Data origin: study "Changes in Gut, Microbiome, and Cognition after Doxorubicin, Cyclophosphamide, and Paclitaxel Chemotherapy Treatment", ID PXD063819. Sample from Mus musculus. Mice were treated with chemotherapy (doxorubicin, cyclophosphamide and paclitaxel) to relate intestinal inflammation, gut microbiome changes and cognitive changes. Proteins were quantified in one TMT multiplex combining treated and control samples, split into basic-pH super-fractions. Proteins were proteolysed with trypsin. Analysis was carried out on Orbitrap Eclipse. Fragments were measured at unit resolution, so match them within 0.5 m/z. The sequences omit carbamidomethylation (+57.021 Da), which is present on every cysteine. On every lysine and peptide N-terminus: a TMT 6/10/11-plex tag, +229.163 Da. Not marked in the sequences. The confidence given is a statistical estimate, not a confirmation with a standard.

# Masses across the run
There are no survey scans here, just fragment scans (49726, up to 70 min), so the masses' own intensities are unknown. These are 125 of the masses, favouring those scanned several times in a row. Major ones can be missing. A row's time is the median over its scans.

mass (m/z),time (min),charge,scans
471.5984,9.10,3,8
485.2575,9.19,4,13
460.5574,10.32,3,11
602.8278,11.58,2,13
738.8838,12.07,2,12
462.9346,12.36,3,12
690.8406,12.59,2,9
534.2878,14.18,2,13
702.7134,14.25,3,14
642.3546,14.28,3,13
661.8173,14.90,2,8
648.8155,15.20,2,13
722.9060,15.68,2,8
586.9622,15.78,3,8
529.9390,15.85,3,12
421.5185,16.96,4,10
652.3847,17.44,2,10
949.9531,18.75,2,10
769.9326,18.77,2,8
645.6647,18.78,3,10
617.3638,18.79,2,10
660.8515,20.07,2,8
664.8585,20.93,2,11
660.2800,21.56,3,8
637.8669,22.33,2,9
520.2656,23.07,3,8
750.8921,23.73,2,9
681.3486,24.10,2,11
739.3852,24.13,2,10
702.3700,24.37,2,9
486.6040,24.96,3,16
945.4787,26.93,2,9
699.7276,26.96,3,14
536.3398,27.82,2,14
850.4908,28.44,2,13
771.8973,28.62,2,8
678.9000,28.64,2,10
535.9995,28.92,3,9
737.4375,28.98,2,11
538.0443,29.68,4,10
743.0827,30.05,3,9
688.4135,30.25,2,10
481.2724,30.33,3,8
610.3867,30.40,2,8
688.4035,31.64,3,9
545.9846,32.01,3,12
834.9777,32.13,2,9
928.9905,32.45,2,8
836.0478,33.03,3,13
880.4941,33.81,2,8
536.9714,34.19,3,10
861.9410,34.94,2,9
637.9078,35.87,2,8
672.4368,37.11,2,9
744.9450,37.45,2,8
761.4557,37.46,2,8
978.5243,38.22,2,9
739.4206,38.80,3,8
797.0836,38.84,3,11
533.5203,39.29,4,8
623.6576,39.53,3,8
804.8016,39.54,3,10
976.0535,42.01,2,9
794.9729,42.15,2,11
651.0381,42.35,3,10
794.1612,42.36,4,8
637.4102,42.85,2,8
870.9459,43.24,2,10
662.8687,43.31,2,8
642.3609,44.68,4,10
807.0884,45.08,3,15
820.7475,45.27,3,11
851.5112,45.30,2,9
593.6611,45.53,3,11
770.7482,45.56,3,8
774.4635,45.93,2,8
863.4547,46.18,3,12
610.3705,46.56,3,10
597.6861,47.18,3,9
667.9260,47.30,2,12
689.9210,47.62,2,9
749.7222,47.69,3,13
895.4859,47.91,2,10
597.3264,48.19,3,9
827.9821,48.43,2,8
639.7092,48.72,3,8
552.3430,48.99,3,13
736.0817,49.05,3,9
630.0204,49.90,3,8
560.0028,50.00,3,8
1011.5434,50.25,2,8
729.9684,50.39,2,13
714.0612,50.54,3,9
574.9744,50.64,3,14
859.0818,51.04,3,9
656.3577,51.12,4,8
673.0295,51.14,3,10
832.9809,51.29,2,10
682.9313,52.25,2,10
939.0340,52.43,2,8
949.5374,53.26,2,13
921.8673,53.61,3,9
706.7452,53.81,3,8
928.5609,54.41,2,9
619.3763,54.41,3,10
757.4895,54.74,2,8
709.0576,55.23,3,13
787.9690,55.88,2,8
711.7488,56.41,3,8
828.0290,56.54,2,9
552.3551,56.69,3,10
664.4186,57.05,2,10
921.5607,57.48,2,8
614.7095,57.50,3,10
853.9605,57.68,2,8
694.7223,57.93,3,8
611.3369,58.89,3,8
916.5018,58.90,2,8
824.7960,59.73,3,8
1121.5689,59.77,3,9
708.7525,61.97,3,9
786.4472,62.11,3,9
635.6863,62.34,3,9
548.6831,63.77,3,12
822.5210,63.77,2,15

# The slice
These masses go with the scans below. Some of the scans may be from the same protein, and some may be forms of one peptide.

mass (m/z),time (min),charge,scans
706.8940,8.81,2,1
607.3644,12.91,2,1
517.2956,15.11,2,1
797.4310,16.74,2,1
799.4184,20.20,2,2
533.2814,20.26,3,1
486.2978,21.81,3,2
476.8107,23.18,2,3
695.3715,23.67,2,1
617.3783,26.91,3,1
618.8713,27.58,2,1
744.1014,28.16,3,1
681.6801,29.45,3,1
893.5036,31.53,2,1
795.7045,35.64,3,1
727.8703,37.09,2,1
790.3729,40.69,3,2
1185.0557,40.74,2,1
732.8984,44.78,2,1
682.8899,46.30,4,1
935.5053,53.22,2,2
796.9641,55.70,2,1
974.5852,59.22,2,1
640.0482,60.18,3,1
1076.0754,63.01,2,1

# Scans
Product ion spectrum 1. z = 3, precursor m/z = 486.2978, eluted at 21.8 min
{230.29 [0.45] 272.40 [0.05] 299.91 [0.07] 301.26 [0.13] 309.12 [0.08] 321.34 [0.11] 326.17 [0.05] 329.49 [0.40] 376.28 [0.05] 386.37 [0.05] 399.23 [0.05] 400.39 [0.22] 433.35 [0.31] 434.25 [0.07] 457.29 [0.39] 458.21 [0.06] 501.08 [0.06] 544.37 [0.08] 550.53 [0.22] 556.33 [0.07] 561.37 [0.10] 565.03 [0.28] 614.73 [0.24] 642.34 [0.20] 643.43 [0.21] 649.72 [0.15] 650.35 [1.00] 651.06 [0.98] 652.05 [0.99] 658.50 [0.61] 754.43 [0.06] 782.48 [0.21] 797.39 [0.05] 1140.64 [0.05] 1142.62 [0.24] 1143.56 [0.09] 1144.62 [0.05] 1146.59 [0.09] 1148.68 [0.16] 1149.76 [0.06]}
Annotation: 658.50 is y4 | 457.29 is b2 | 433.35 is y2 | 565.03 is y7++ | 400.39 is b4++ | 643.43 is b3 | 782.48 is b4-NH3 | 301.26 is a1 | 561.37 is y3 | 544.37 is y3-NH3 | 434.25 is y2 13C | 501.08 is y6++ | 458.21 is b2 13C | 376.28 is y1
Interpretation: VQWRPQGK
Confidence in the match: 0.90
Other possibilities: SVGAVRSSVIPR 0.05
The evidence is split between these peptides.

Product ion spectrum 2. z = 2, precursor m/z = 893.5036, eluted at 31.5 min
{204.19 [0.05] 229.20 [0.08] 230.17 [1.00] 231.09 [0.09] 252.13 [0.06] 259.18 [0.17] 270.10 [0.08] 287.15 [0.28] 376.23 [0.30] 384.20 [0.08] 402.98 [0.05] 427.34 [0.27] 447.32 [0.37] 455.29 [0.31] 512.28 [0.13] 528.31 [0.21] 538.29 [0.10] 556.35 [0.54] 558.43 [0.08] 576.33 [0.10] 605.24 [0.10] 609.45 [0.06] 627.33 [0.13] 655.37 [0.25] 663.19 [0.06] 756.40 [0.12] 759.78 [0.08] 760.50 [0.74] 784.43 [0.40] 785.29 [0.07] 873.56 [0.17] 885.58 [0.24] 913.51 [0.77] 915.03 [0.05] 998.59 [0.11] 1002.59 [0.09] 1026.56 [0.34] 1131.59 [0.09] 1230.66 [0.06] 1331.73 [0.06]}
Annotation: 913.51 is b7 | 760.50 is y5 | 556.35 is b4 | 784.43 is b6 | 447.32 is y2 | 1026.56 is b8 | 455.29 is b3 | 376.23 is y1 | 287.15 is b1 | 427.34 is a3 | 655.37 is b5 | 528.31 is a4 | 259.18 is a1 | 873.56 is y6 | 627.33 is a5 | 756.40 is a6 | 998.59 is a8 | 538.29 is b4-H2O | 576.33 is y3 | 1131.59 is y8 | 1002.59 is y7 | 558.43 is y3-H2O | 384.20 is b2 | 785.29 is b6 13C | 663.19 is y4 | 1230.66 is y9 | 1331.73 is y10
Interpretation: GPATVEELPSEAK
Confidence in the match: 0.99

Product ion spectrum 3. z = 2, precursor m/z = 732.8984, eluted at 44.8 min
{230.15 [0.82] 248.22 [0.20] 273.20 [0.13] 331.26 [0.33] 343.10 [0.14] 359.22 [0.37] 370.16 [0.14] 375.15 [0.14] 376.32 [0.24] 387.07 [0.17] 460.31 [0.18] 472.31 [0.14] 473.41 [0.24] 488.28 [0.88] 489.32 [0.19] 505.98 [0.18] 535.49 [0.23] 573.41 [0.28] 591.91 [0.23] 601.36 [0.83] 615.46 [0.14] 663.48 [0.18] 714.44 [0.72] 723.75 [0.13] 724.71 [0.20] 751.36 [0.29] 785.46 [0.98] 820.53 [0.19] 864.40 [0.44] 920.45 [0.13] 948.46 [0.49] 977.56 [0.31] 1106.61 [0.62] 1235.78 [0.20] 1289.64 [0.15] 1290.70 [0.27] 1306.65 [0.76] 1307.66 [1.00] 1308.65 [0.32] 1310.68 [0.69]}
Annotation: 785.46 is b5 | 488.28 is b2 | 601.36 is b3 | 714.44 is b4 | 1106.61 is y9 | 948.46 is b6 | 864.40 is y7 | 359.22 is b1 | 331.26 is a1 | 977.56 is y8 | 751.36 is y6 | 573.41 is a3 | 1290.70 is b9 | 376.32 is y6++ | 460.31 is a2 | 273.20 is y2-NH3 | 723.75 is parent-H2O++
Interpretation: EEIIAYLNDR
Confidence in the match: 0.99

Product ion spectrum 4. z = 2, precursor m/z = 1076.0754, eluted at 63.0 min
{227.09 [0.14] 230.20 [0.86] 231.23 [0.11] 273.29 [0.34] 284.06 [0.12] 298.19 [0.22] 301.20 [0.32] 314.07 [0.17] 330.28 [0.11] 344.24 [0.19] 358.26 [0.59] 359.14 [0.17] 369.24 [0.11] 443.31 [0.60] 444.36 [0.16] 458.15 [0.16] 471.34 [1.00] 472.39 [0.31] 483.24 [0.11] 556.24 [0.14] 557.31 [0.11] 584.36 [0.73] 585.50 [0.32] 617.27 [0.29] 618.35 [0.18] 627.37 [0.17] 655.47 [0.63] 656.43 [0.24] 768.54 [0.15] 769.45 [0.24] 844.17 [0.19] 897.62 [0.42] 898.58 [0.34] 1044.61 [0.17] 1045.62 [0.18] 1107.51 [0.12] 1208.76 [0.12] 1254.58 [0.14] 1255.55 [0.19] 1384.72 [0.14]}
Annotation: 471.34 is b3 | 584.36 is b4 | 655.47 is b5 | 443.31 is a3 | 358.26 is b2 | 897.62 is b7 or y15++ | 273.29 is a1 | 585.50 is b4 13C | 301.20 is b1 | 472.39 is b3 13C | 617.27 is y5 | 656.43 is b5 13C | 344.24 is y2-NH3 | 359.14 is b2 13C | 1044.61 is b8 | 627.37 is a5 | 458.15 is y3-NH3 | 768.54 is b6 | 1254.58 is y10 | 1107.51 is y9 | 330.28 is a2
Interpretation: AGLLALEFYTPEAANWR
Confidence in the match: 0.99

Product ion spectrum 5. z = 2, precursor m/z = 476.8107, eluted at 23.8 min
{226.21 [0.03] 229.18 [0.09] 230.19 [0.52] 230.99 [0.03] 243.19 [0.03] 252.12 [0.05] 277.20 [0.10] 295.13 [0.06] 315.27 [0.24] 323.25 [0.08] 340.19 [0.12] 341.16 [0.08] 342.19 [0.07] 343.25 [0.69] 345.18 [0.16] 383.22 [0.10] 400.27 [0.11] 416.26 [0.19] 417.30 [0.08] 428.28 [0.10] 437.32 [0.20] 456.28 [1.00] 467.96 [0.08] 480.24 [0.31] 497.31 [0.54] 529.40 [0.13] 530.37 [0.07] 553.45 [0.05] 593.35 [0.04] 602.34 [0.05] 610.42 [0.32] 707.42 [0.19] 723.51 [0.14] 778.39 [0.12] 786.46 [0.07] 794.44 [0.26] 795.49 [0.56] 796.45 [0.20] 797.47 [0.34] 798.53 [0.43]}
Annotation: 456.28 is b2 | 343.25 is b1 | 497.31 is y5 | 610.42 is y6 | 480.24 is y5-NH3 | 315.27 is a1 | 707.42 is b5 | 778.39 is b6 | 400.27 is y4 | 383.22 is y4-NH3 | 428.28 is a2 | 229.18 is y2-NH3 | 467.96 is parent-H2O++ | 553.45 is b3 | 593.35 is y6-NH3
Interpretation: LLPPGAR
Confidence in the match: 0.99

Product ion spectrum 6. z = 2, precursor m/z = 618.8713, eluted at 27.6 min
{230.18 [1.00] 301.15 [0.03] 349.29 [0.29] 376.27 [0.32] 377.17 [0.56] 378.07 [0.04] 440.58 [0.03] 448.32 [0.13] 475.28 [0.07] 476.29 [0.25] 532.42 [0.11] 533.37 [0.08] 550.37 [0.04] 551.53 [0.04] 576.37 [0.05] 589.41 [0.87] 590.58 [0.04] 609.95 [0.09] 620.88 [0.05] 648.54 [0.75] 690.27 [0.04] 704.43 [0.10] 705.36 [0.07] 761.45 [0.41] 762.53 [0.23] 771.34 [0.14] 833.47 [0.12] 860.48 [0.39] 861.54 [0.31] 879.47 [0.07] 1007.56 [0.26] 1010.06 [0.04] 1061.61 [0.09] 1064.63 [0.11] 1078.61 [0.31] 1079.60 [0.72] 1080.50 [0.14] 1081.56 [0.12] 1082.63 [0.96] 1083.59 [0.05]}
Annotation: 589.41 is y4 | 377.17 is b1 | 761.45 is y6 | 860.48 is y7 | 376.27 is y1 | 349.29 is a1 | 476.29 is b2 | 762.53 is y6 13C | 448.32 is a2 | 833.47 is a7 | 532.42 is y3 | 704.43 is y5 | 609.95 is parent-H2O++ | 533.37 is b3 | 475.28 is y2 | 705.36 is b5 | 378.07 is b1 13C | 590.58 is y4 13C
Interpretation: FVGDGGVK
Confidence in the match: 0.99

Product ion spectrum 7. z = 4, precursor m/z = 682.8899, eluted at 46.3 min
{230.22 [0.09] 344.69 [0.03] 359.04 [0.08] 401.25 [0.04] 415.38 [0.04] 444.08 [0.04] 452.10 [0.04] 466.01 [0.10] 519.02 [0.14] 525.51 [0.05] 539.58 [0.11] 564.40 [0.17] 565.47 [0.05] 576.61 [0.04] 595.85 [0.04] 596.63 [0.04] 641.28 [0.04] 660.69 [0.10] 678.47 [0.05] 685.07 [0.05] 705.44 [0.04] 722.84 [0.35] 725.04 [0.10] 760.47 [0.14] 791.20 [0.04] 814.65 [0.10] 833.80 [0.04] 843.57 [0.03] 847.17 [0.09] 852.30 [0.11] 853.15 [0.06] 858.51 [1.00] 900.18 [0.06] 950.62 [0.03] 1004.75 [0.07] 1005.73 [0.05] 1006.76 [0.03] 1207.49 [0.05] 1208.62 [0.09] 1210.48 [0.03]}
Annotation: 722.84 is b12+++ | 564.40 is y4 | 760.47 is b13+++ | 519.02 is y6++ | 539.58 is b5++ | 852.30 is b15+++ | 660.69 is b7++ | 466.01 is b4++ | 725.04 is b8++ | 814.65 is b14+++ | 847.17 is b10++ | 900.18 is y12++ | 565.47 is y4 13C | 576.61 is y7++ | 595.85 is b6++ | 415.38 is b3++ | 705.44 is y9++ | 950.62 is y13++
Interpretation: EKLTFLEEEDKDLYIR
Confidence in the match: 0.99

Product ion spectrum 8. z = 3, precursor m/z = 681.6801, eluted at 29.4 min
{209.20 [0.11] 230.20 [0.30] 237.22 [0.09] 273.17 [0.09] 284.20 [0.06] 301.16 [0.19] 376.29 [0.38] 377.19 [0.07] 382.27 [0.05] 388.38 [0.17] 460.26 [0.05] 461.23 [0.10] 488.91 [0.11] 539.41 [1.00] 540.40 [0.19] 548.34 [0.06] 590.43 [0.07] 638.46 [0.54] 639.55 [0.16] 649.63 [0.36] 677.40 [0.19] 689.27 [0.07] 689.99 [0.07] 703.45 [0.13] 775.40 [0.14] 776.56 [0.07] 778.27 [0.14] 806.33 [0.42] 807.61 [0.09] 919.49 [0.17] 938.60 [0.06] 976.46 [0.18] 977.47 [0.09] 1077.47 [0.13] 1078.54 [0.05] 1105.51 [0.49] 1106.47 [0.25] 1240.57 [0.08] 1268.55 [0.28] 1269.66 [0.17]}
Annotation: 539.41 is y2 | 638.46 is y3 | 1105.51 is b8 | 806.33 is b5 | 376.29 is y1 | 1268.55 is b9 | 1106.47 is b8 13C | 301.16 is b1 | 540.40 is y2 13C | 677.40 is b4 | 976.46 is b7 | 919.49 is b6 | 388.38 is y4++ | 1269.66 is b9 13C | 639.55 is y3 13C | 778.27 is a5 | 775.40 is y4 | 703.45 is b10++ | 1077.47 is a8 | 488.91 is b7++ | 461.23 is b2 | 273.17 is a1 | 977.47 is b7 13C | 1240.57 is a9 | 377.19 is y1 13C | 776.56 is y4 13C | 938.60 is y5 | 548.34 is b3 | 460.26 is b6++
Interpretation: ACSEELGEYHVYK
Confidence in the match: 0.99

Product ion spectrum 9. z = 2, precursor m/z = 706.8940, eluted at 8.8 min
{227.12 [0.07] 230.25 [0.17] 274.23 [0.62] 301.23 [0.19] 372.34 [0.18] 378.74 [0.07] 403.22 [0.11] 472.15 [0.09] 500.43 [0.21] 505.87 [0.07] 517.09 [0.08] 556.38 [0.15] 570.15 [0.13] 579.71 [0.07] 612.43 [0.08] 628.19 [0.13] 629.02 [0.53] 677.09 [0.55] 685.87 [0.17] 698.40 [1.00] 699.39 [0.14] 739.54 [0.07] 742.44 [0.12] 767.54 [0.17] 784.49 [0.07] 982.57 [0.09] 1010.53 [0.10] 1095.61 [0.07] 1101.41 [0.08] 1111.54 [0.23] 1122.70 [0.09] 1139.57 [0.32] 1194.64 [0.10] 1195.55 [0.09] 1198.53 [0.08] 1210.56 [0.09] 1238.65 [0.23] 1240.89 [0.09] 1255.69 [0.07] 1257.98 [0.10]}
Annotation: 274.23 is y2 | 1139.57 is b8 | 1238.65 is b9 | 500.43 is b3 | 301.23 is b1 | 372.34 is b2 | 403.22 is y3 | 1010.53 is b7 | 982.57 is a7 | 472.15 is a3 | 612.43 is y5-NH3 | 784.49 is b5 | 505.87 is b7++ | 1095.61 is y9-NH3
Interpretation: AAQQRPEEVR
Confidence in the match: 0.99

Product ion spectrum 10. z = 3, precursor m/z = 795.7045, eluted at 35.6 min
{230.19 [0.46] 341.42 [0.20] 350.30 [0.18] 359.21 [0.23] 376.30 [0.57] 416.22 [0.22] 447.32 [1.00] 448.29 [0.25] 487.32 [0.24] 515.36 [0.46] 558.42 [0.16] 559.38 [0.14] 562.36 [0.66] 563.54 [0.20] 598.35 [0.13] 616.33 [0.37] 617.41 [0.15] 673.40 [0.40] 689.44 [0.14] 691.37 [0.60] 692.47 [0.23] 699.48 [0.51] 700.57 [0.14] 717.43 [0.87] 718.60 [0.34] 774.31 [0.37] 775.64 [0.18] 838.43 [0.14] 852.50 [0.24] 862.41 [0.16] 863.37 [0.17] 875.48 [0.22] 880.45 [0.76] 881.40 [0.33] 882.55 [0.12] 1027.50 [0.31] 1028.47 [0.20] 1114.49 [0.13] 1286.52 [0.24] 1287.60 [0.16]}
Annotation: 447.32 is y2 | 717.43 is b5 | 880.45 is b6 | 562.36 is y3 | 691.37 is y4 | 376.30 is y1 | 699.48 is b5-H2O | 515.36 is b3 | 673.40 is y4-H2O | 774.31 is b12++ | 616.33 is b4 | 718.60 is b5 13C | 881.40 is b6 13C | 1027.50 is b7 | 448.29 is y2 13C | 1286.52 is b10 | 487.32 is a3 | 852.50 is a6 | 359.21 is b1 | 692.47 is y4 13C | 416.22 is b2 | 1028.47 is b7 13C | 563.54 is y3 13C | 1287.60 is b10 13C | 862.41 is b6-H2O | 617.41 is b4 13C | 689.44 is a5 | 700.57 is b5-H2O 13C | 838.43 is y5 | 598.35 is b4-H2O | 1114.49 is b8
Interpretation: EGVTTYFSGDCTM(ox)EDAK
Confidence in the match: 0.99

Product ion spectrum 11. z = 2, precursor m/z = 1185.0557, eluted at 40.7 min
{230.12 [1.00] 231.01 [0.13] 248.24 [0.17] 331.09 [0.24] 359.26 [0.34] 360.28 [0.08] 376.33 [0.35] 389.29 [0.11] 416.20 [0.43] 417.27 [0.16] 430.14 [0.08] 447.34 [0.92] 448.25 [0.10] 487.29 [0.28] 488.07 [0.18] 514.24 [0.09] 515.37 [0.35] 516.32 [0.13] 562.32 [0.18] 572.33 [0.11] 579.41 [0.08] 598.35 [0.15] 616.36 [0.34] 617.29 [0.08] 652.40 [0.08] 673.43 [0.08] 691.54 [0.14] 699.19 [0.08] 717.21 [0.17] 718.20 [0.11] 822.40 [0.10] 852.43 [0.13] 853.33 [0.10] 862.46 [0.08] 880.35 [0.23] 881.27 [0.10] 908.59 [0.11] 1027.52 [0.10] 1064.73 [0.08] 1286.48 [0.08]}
Relative to scan 10, the neutral mass is about 15.99 Da lighter. Shared peaks include scan 10's b4, b6, b7, b10, y1, y2, y3 and y4. Moved by the same mass: that scan's y5 to 822.40.
Annotation: 447.34 is y2 | 416.20 is b2 | 376.33 is y1 | 515.37 is b3 | 616.36 is b4 | 359.26 is b1 | 487.29 is a3 | 331.09 is a1 | 880.35 is b6 | 562.32 is y3 | 417.27 is b2 13C | 598.35 is b4-H2O | 691.54 is y4 | 852.43 is a6 | 516.32 is b3 13C | 448.25 is y2 13C | 881.27 is b6 13C | 822.40 is y5 | 1027.52 is b7 | 617.29 is b4 13C | 673.43 is y4-H2O | 360.28 is b1 13C | 1286.48 is b10 | 862.46 is b6-H2O
Interpretation: EGVTTYFSGDCTMEDAK
Confidence in the match: 0.99

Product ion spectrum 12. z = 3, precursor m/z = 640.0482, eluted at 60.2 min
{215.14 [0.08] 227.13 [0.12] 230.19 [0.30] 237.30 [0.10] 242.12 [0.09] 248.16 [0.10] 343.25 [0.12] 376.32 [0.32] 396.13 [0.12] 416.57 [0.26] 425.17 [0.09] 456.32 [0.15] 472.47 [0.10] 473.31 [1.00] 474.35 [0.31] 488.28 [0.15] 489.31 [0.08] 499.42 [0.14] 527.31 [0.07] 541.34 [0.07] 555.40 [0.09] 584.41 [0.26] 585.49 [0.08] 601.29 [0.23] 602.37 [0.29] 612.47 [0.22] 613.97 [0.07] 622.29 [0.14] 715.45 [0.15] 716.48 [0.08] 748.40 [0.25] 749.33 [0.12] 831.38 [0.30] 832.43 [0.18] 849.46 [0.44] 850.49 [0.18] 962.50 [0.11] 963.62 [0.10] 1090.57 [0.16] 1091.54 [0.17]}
Annotation: 473.31 is y2 | 849.46 is b5 | 376.32 is y1 | 474.35 is y2 13C | 831.38 is b5-H2O | 602.37 is y3 | 748.40 is b4 | 601.29 is b3 | 832.43 is b5-H2O 13C | 850.49 is b5 13C | 1090.57 is b7 | 715.45 is y4 | 456.32 is y2-NH3 | 488.28 is b2 | 749.33 is b4 13C | 962.50 is b6 | 237.30 is y2++ | 527.31 is y7-NH3++
Interpretation: EELFTLQLIEPK
Confidence in the match: 0.99

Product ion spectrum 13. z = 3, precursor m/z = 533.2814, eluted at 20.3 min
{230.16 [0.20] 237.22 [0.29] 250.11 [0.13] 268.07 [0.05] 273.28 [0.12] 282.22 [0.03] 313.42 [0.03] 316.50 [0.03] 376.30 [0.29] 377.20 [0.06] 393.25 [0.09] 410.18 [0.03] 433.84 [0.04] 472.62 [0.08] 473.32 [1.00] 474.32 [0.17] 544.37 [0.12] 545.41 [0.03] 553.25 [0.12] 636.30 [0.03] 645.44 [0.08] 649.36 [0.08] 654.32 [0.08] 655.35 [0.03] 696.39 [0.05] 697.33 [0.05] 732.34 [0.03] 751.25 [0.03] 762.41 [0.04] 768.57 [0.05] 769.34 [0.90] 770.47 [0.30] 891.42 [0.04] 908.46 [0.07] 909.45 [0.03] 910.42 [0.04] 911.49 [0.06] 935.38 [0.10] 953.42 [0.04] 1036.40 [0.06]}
Annotation: 473.32 is y2 | 769.34 is b4 | 770.47 is b4 13C | 237.22 is y2++ | 376.30 is y1 | 474.32 is y2 13C | 553.25 is b2 | 544.37 is y3 | 935.38 is b6-H2O | 393.25 is b1 | 645.44 is y4 | 654.32 is b3 | 377.20 is y1 13C | 433.84 is b5++ | 953.42 is b6 | 732.34 is y5 | 751.25 is b4-H2O | 636.30 is b3-H2O | 655.35 is b3 13C | 545.41 is y3 13C
Interpretation: YCTDPSTAPK
Confidence in the match: 0.99

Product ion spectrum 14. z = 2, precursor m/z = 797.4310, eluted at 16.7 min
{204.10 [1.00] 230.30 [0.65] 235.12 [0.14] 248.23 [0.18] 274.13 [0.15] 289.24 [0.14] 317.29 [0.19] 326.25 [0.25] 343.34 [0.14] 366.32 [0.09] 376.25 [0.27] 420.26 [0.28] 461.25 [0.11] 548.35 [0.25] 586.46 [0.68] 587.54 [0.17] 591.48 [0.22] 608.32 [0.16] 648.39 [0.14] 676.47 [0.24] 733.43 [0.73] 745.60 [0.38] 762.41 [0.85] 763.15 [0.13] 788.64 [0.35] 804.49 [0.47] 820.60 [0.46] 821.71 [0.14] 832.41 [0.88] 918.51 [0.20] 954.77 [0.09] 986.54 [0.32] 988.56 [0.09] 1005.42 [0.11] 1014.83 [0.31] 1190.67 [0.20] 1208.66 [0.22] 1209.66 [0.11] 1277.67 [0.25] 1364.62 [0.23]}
Annotation: 832.41 is b7 | 762.41 is y8 | 733.43 is b6 | 788.64 is parent-H2O++ | 986.54 is b9 | 376.25 is a2 | 1277.67 is y14 | 326.25 is y3-NH3 | 548.35 is b4 | 676.47 is b5 | 918.51 is y10 | 1190.67 is y13 | 317.29 is b1 | 608.32 is y6 | 648.39 is a5 or y7-NH3 | 289.24 is a1 | 343.34 is y3 | 461.25 is b3
Interpretation: SSGSQGVPGPPAPAR
Confidence in the match: 0.99

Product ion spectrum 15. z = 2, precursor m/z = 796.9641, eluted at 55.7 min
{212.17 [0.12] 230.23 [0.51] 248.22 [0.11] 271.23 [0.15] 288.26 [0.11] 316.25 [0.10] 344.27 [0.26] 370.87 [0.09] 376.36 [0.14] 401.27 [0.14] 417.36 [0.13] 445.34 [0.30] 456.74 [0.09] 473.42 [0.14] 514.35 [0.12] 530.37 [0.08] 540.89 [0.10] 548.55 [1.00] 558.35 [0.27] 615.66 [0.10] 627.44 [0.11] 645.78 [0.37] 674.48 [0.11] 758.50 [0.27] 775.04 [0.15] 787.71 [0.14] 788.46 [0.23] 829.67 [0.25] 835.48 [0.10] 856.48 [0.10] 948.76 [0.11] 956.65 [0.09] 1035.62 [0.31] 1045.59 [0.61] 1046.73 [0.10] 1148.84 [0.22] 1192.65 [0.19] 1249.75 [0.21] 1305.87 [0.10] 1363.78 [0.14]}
Annotation: 548.55 is y4 | 1045.59 is b8 | 1035.62 is y9 | 445.34 is b2 | 758.50 is b5 | 558.35 is b3 | 344.27 is b1 | 829.67 is b6 | 1148.84 is y10 | 1249.75 is y11 | 1192.65 is b9 | 271.23 is y2-NH3 | 401.27 is y3 | 417.36 is a2 | 288.26 is y2 | 627.44 is b4-H2O | 835.48 is y7 | 1046.73 is b8 13C | 316.25 is a1 | 1305.87 is b10 | 530.37 is a3 or y4-H2O
Interpretation: NTLSLATDFIIR
Confidence in the match: 0.99

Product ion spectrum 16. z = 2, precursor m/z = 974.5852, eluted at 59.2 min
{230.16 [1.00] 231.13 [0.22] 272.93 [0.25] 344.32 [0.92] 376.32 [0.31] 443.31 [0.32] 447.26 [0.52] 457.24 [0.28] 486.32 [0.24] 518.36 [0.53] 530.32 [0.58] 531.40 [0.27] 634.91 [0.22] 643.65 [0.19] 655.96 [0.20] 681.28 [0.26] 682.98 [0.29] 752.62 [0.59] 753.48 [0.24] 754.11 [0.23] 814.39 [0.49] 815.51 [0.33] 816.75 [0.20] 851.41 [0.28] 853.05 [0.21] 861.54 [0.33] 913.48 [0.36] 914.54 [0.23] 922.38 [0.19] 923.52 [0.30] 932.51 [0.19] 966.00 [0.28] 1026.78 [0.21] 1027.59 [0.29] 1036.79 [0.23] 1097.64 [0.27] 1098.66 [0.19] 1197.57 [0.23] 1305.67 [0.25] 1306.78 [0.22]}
Annotation: 344.32 is b1 | 752.62 is y5 | 530.32 is b3 | 518.36 is y3 | 447.26 is y2 | 814.39 is b6 | 913.48 is b7 | 815.51 is b6 13C | 443.31 is b2 | 376.32 is y1 | 851.41 is y6 | 531.40 is b3 13C | 1097.64 is b9 | 681.28 is y4 | 1305.67 is y11 | 753.48 is y5 13C | 914.54 is b7 13C | 1306.78 is y11 13C | 1026.78 is b8 | 922.38 is y7 | 1098.66 is b9 13C
Interpretation: NVSLGNVLAVAYAAK
Confidence in the match: 0.99

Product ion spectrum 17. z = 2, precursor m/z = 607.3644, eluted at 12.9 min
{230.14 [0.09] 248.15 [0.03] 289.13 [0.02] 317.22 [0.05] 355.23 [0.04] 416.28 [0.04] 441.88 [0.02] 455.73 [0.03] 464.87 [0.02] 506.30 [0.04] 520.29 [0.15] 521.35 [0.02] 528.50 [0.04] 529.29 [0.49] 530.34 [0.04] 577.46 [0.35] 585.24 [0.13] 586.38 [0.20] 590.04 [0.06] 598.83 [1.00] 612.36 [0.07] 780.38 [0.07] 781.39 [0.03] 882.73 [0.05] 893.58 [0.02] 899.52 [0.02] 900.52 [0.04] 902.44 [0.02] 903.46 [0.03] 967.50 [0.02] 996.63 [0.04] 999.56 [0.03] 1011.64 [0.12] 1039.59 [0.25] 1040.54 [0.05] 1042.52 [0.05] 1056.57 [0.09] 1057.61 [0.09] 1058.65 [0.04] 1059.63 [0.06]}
Annotation: 598.83 is parent-H2O++ | 1039.59 is b8 | 520.29 is b8++ | 585.24 is y5 | 1011.64 is a8 | 612.36 is b4-NH3 | 1040.54 is b8 13C | 317.22 is b1 | 416.28 is b2 | 893.58 is b7-NH3 | 289.13 is a1
Interpretation: SVGRPALER
Confidence in the match: 0.99

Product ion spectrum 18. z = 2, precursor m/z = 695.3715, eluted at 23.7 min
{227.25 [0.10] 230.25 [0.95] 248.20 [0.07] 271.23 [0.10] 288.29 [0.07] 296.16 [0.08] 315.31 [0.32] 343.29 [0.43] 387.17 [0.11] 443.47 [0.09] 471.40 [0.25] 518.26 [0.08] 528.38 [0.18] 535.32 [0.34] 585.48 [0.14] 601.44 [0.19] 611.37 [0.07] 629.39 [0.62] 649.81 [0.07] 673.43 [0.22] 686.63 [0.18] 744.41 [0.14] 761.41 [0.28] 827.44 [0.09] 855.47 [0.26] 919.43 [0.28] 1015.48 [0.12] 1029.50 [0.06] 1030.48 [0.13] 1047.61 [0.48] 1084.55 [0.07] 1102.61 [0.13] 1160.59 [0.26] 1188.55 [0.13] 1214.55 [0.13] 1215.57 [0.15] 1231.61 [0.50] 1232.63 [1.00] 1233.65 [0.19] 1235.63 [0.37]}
Annotation: 629.39 is b4 | 1047.61 is y9 | 343.29 is b1 | 535.32 is y4 | 315.31 is a1 | 919.43 is y8 | 761.41 is y6 | 855.47 is b6 | 471.40 is b2 | 601.44 is a4 | 686.63 is parent-H2O++ | 528.38 is b3 | 1215.57 is b9 | 744.41 is y6-NH3 | 1030.48 is y9-NH3 | 1102.61 is b8 | 1015.48 is b7 | 271.23 is y2-NH3 | 443.47 is a2 | 518.26 is y4-NH3 | 288.29 is y2 | 1084.55 is b8-H2O | 611.37 is b4-H2O | 1029.50 is y9-H2O
Interpretation: LQGTPECSLR
Confidence in the match: 0.99

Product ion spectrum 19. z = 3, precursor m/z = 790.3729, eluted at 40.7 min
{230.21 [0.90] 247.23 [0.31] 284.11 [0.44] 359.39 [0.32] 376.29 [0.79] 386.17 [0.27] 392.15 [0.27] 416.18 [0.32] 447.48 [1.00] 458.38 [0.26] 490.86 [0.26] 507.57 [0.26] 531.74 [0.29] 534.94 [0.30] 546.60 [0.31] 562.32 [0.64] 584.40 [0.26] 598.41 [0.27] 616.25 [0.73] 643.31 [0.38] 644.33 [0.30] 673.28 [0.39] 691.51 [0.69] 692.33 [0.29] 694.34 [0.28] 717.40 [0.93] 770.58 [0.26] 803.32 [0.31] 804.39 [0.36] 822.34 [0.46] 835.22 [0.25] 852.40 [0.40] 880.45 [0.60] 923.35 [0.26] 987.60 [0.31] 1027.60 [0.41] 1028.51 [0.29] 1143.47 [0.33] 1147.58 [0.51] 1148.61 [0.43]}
Same neutral mass as scan 11, at another charge and at about the same time. Shared peaks include that scan's b4, b6, b7, y1, y2, y3, y4 and y5.
Annotation: 447.48 is y2 | 717.40 is b5 | 376.29 is y1 | 616.25 is b4 | 691.51 is y4 | 562.32 is y3 | 880.45 is b6 | 822.34 is y5 | 1027.60 is b7 | 359.39 is b1 or b5++ | 416.18 is b2 | 692.33 is y4 13C | 1028.51 is b7 13C | 598.41 is b4-H2O | 923.35 is y6
Interpretation: EGVTTYFSGDCTMEDAK
Confidence in the match: 0.99

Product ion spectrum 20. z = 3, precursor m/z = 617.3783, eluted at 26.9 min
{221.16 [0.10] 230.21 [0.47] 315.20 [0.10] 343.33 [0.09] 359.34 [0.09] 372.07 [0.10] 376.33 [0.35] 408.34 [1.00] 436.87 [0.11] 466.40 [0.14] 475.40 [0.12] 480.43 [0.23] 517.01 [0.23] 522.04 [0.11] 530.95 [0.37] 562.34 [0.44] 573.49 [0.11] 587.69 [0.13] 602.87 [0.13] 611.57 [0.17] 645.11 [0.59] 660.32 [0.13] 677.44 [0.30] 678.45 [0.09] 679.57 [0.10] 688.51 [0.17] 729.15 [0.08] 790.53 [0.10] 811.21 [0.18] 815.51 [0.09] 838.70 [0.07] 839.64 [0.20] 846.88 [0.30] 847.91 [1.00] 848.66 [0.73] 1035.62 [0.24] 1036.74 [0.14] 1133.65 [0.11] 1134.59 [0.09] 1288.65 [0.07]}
Annotation: 408.34 is b3++ | 645.11 is b8++ | 562.34 is y3 | 530.95 is b6++ | 376.33 is y1 | 677.44 is y4 | 1035.62 is y8 | 480.43 is b5++ | 611.57 is parent-H2O+++ | 688.51 is b9++ | 1036.74 is y8 13C | 587.69 is b7++ | 660.32 is y4-NH3 | 475.40 is y2 | 522.04 is b6-H2O++ | 1133.65 is y9-NH3 | 436.87 is b4++ | 679.57 is b9-H2O++ | 315.20 is a1 | 790.53 is y5 | 343.33 is b1 | 678.45 is y4 13C | 359.34 is y1-NH3 | 815.51 is b3 | 1134.59 is y9-NH3 13C | 729.15 is b10-H2O++ | 1288.65 is b8
Interpretation: IKDGSTIDSVK
Confidence in the match: 0.99

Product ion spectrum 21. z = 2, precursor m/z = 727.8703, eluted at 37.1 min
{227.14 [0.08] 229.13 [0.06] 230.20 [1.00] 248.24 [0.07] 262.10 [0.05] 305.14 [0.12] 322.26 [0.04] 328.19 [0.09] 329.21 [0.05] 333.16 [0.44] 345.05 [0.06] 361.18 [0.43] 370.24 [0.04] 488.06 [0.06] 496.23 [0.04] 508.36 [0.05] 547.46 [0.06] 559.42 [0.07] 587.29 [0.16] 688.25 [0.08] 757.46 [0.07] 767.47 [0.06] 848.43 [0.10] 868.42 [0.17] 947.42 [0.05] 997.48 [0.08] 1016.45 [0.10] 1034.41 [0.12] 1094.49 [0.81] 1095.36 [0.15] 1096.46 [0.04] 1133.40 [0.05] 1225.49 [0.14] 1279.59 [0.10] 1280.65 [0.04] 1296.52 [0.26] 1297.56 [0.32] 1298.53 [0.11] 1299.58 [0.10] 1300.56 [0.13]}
Annotation: 1094.49 is y9 | 333.16 is a1 | 361.18 is b1 | 868.42 is y7 | 587.29 is b3 | 1095.36 is y9 13C | 1034.41 is b7 | 305.14 is y2-NH3 | 1016.45 is b7-H2O | 848.43 is b5 | 688.25 is b4 | 997.48 is y8 | 559.42 is a3 | 767.47 is y6 | 508.36 is y4 | 947.42 is b6 | 1133.40 is b8 | 322.26 is y2
Interpretation: MPETCVSVFR
Confidence in the match: 0.99

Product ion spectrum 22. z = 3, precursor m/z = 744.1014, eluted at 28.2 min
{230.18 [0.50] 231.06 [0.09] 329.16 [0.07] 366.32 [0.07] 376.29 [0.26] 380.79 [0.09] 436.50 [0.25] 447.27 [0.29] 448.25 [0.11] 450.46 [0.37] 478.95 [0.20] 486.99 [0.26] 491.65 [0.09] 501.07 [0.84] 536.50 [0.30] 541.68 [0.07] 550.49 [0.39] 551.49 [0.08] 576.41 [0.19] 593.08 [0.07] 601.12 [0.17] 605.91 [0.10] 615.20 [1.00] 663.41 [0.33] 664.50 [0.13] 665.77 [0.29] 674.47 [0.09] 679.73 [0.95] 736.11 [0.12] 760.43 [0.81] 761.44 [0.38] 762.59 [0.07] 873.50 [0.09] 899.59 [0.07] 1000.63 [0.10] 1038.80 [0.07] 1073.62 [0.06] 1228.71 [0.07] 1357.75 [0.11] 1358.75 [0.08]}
Compared with scan 2, this peptide measures about 444.29 Da heavier. The peaks in common include scan 2's y1, y2, y3, y4, y5 and y6. Moved by the same mass: scan 2's b3 to 899.59 (b5 here), b4 to 1000.63 (b6 here), b6 to 1228.71 (b8 here), b7 to 1357.75 (b9 here).
Annotation: 615.20 is b8++ | 679.73 is b9++ | 501.07 is b6++ | 760.43 is y5 | 550.49 is b7++ | 761.44 is y5 13C | 450.46 is b5++ | 663.41 is y4 | 447.27 is y2 | 376.29 is y1 | 576.41 is y3 | 664.50 is y4 13C | 736.11 is b10++ | 1357.75 is b9 | 448.25 is y2 13C | 605.91 is b8-H2O++ | 1000.63 is b6 | 873.50 is y6 | 380.79 is y5++ | 674.47 is b2 | 1358.75 is b9 13C | 366.32 is b3++ | 1228.71 is b8 | 899.59 is b5
Interpretation: SKGPATVEELPSEAK
Confidence in the match: 0.99

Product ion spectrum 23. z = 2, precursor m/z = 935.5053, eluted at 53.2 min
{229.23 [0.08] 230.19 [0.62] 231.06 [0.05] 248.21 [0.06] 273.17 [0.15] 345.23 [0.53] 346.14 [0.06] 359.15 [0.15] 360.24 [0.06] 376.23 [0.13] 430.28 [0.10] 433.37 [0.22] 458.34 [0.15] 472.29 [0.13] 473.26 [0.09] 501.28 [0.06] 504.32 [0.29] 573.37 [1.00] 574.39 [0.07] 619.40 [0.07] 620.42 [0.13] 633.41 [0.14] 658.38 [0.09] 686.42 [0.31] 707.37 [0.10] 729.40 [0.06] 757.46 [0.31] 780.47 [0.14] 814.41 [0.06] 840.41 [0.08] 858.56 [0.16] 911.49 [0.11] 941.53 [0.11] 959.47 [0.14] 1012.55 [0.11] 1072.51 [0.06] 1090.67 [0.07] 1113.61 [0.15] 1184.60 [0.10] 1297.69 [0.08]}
Annotation: 573.37 is b3 | 345.23 is b1 | 686.42 is b4 | 757.46 is b5 | 504.32 is y3 | 433.37 is y2 | 858.56 is b6 | 458.34 is b2 | 1113.61 is y8 | 780.47 is y5 | 633.41 is y4 | 959.47 is b7 | 376.23 is y1 | 911.49 is y6 | 941.53 is b7-H2O | 1012.55 is y7 | 430.28 is a2 | 1184.60 is y9 | 658.38 is a4 | 840.41 is b6-H2O | 1297.69 is y10 | 574.39 is b3 13C | 1090.67 is b8 | 729.40 is a5 | 1072.51 is b8-H2O
Interpretation: DIDLATTMFEAGK
Confidence in the match: 0.99

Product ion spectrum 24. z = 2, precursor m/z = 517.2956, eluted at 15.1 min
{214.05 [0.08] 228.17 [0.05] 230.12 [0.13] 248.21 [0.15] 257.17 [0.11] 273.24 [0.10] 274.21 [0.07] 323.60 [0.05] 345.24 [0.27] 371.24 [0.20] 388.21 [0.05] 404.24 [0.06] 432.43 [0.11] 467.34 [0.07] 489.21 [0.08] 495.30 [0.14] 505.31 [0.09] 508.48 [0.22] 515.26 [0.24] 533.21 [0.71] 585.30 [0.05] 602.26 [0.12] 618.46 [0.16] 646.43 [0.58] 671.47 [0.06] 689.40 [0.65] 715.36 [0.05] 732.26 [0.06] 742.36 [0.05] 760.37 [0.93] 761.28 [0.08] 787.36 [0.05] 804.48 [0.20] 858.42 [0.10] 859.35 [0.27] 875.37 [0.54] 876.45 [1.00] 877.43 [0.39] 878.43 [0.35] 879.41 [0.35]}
Annotation: 760.37 is b5 | 533.21 is b3 | 689.40 is y6 | 646.43 is b4 | 345.24 is b1 | 859.35 is b6 | 515.26 is b3-H2O | 508.48 is parent-H2O++ | 371.24 is y3-NH3 | 602.26 is y5 | 432.43 is b2 | 257.17 is y2-NH3 | 505.31 is a3 | 761.28 is b5 13C | 671.47 is y6-H2O | 404.24 is a2 | 585.30 is y5-NH3 | 388.21 is y3 | 742.36 is b5-H2O
Interpretation: DSTINVR
Confidence in the match: 0.99

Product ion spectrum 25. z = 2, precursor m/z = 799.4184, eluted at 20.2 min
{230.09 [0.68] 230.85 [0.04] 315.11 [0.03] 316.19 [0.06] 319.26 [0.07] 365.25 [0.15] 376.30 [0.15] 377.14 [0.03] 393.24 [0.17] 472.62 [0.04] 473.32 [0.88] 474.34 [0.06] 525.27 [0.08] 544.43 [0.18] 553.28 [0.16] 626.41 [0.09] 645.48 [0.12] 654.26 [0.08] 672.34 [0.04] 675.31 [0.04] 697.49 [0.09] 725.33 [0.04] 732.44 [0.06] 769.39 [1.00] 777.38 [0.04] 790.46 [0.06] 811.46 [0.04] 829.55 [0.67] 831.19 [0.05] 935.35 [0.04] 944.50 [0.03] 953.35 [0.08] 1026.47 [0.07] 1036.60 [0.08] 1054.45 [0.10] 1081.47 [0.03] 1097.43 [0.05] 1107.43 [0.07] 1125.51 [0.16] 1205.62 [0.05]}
The same neutral mass as scan 13, at another charge and at about the same time. Recurring here: that scan's b3, b4, b6, y1, y2, y3, y4 and y5.
Annotation: 769.39 is b4 | 473.32 is y2 | 829.55 is y6 | 544.43 is y3 | 393.24 is b1 | 1125.51 is b8 | 553.28 is b2 | 376.30 is y1 | 365.25 is a1 | 645.48 is y4 | 1054.45 is b7 | 626.41 is a3 | 525.27 is a2 | 1036.60 is b7-H2O | 654.26 is b3 | 953.35 is b6 | 1107.43 is b8-H2O | 1026.47 is a7 | 790.46 is parent-H2O++ | 474.34 is y2 13C | 732.44 is y5 | 1097.43 is a8 | 1205.62 is y9 | 811.46 is y6-H2O | 935.35 is b6-H2O | 377.14 is y1 13C | 944.50 is y7
Interpretation: YCTDPSTAPK
Confidence in the match: 0.99

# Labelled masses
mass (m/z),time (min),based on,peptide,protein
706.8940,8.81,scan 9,AAQQRPEEVR,Dpp3
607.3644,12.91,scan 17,SVGRPALER,Dpp3
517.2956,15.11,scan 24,DSTINVR,Gp2
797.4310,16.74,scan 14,SSGSQGVPGPPAPAR,Gipc2
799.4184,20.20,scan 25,YCTDPSTAPK,Gp2
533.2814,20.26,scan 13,YCTDPSTAPK,Gp2
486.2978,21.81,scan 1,VQWRPQGK,-
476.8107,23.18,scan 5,LLPPGAR,Comt (or a close relative)
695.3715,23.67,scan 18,LQGTPECSLR,Gp2
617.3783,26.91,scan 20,IKDGSTIDSVK,Gipc2
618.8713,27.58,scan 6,FVGDGGVK,Gp2
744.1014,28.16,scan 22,SKGPATVEELPSEAK,Gipc2
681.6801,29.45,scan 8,ACSEELGEYHVYK,Gp2
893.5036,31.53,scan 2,GPATVEELPSEAK,Gipc2
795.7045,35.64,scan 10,EGVTTYFSGDCTM(ox)EDAK,Dpp3
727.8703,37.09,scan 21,MPETCVSVFR,Gp2
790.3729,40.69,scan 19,EGVTTYFSGDCTMEDAK,Dpp3
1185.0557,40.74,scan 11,EGVTTYFSGDCTMEDAK,Dpp3
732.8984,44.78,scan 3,EEIIAYLNDR,Gp2
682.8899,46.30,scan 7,EKLTFLEEEDKDLYIR,Dpp3
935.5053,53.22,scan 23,DIDLATTMFEAGK,Gipc2
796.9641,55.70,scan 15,NTLSLATDFIIR,Gp2
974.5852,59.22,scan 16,NVSLGNVLAVAYAAK,Dpp3
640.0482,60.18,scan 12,EELFTLQLIEPK,Gipc2
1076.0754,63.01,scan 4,AGLLALEFYTPEAANWR,Dpp3

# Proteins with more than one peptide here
- Scans 2, 12, 14, 20, 22 and 23: 6 peptides of PDZ domain-containing protein GIPC2 (Gipc2, Q9Z2H7). These scans cover residues 26-40, 144-154, 188-199, 229-243 and 262-274 of its 314 residues.
- Scans 3, 6, 8, 13, 15, 18, 21, 24 and 25: 8 peptides of Pancreatic secretory granule membrane major glycoprotein GP2 (Gp2, Q9D733). These scans cover residues 89-106, 150-182, 244-253, 293-304 and 421-427 of its 531 residues.
- Scans 4, 7, 9, 10, 11, 16, 17 and 19: 6 peptides of Dipeptidyl peptidase 3 (Dpp3, Q99KK7). These scans cover residues 132-141, 166-182, 406-420, 422-437, 549-565 and 612-620 of its 738 residues.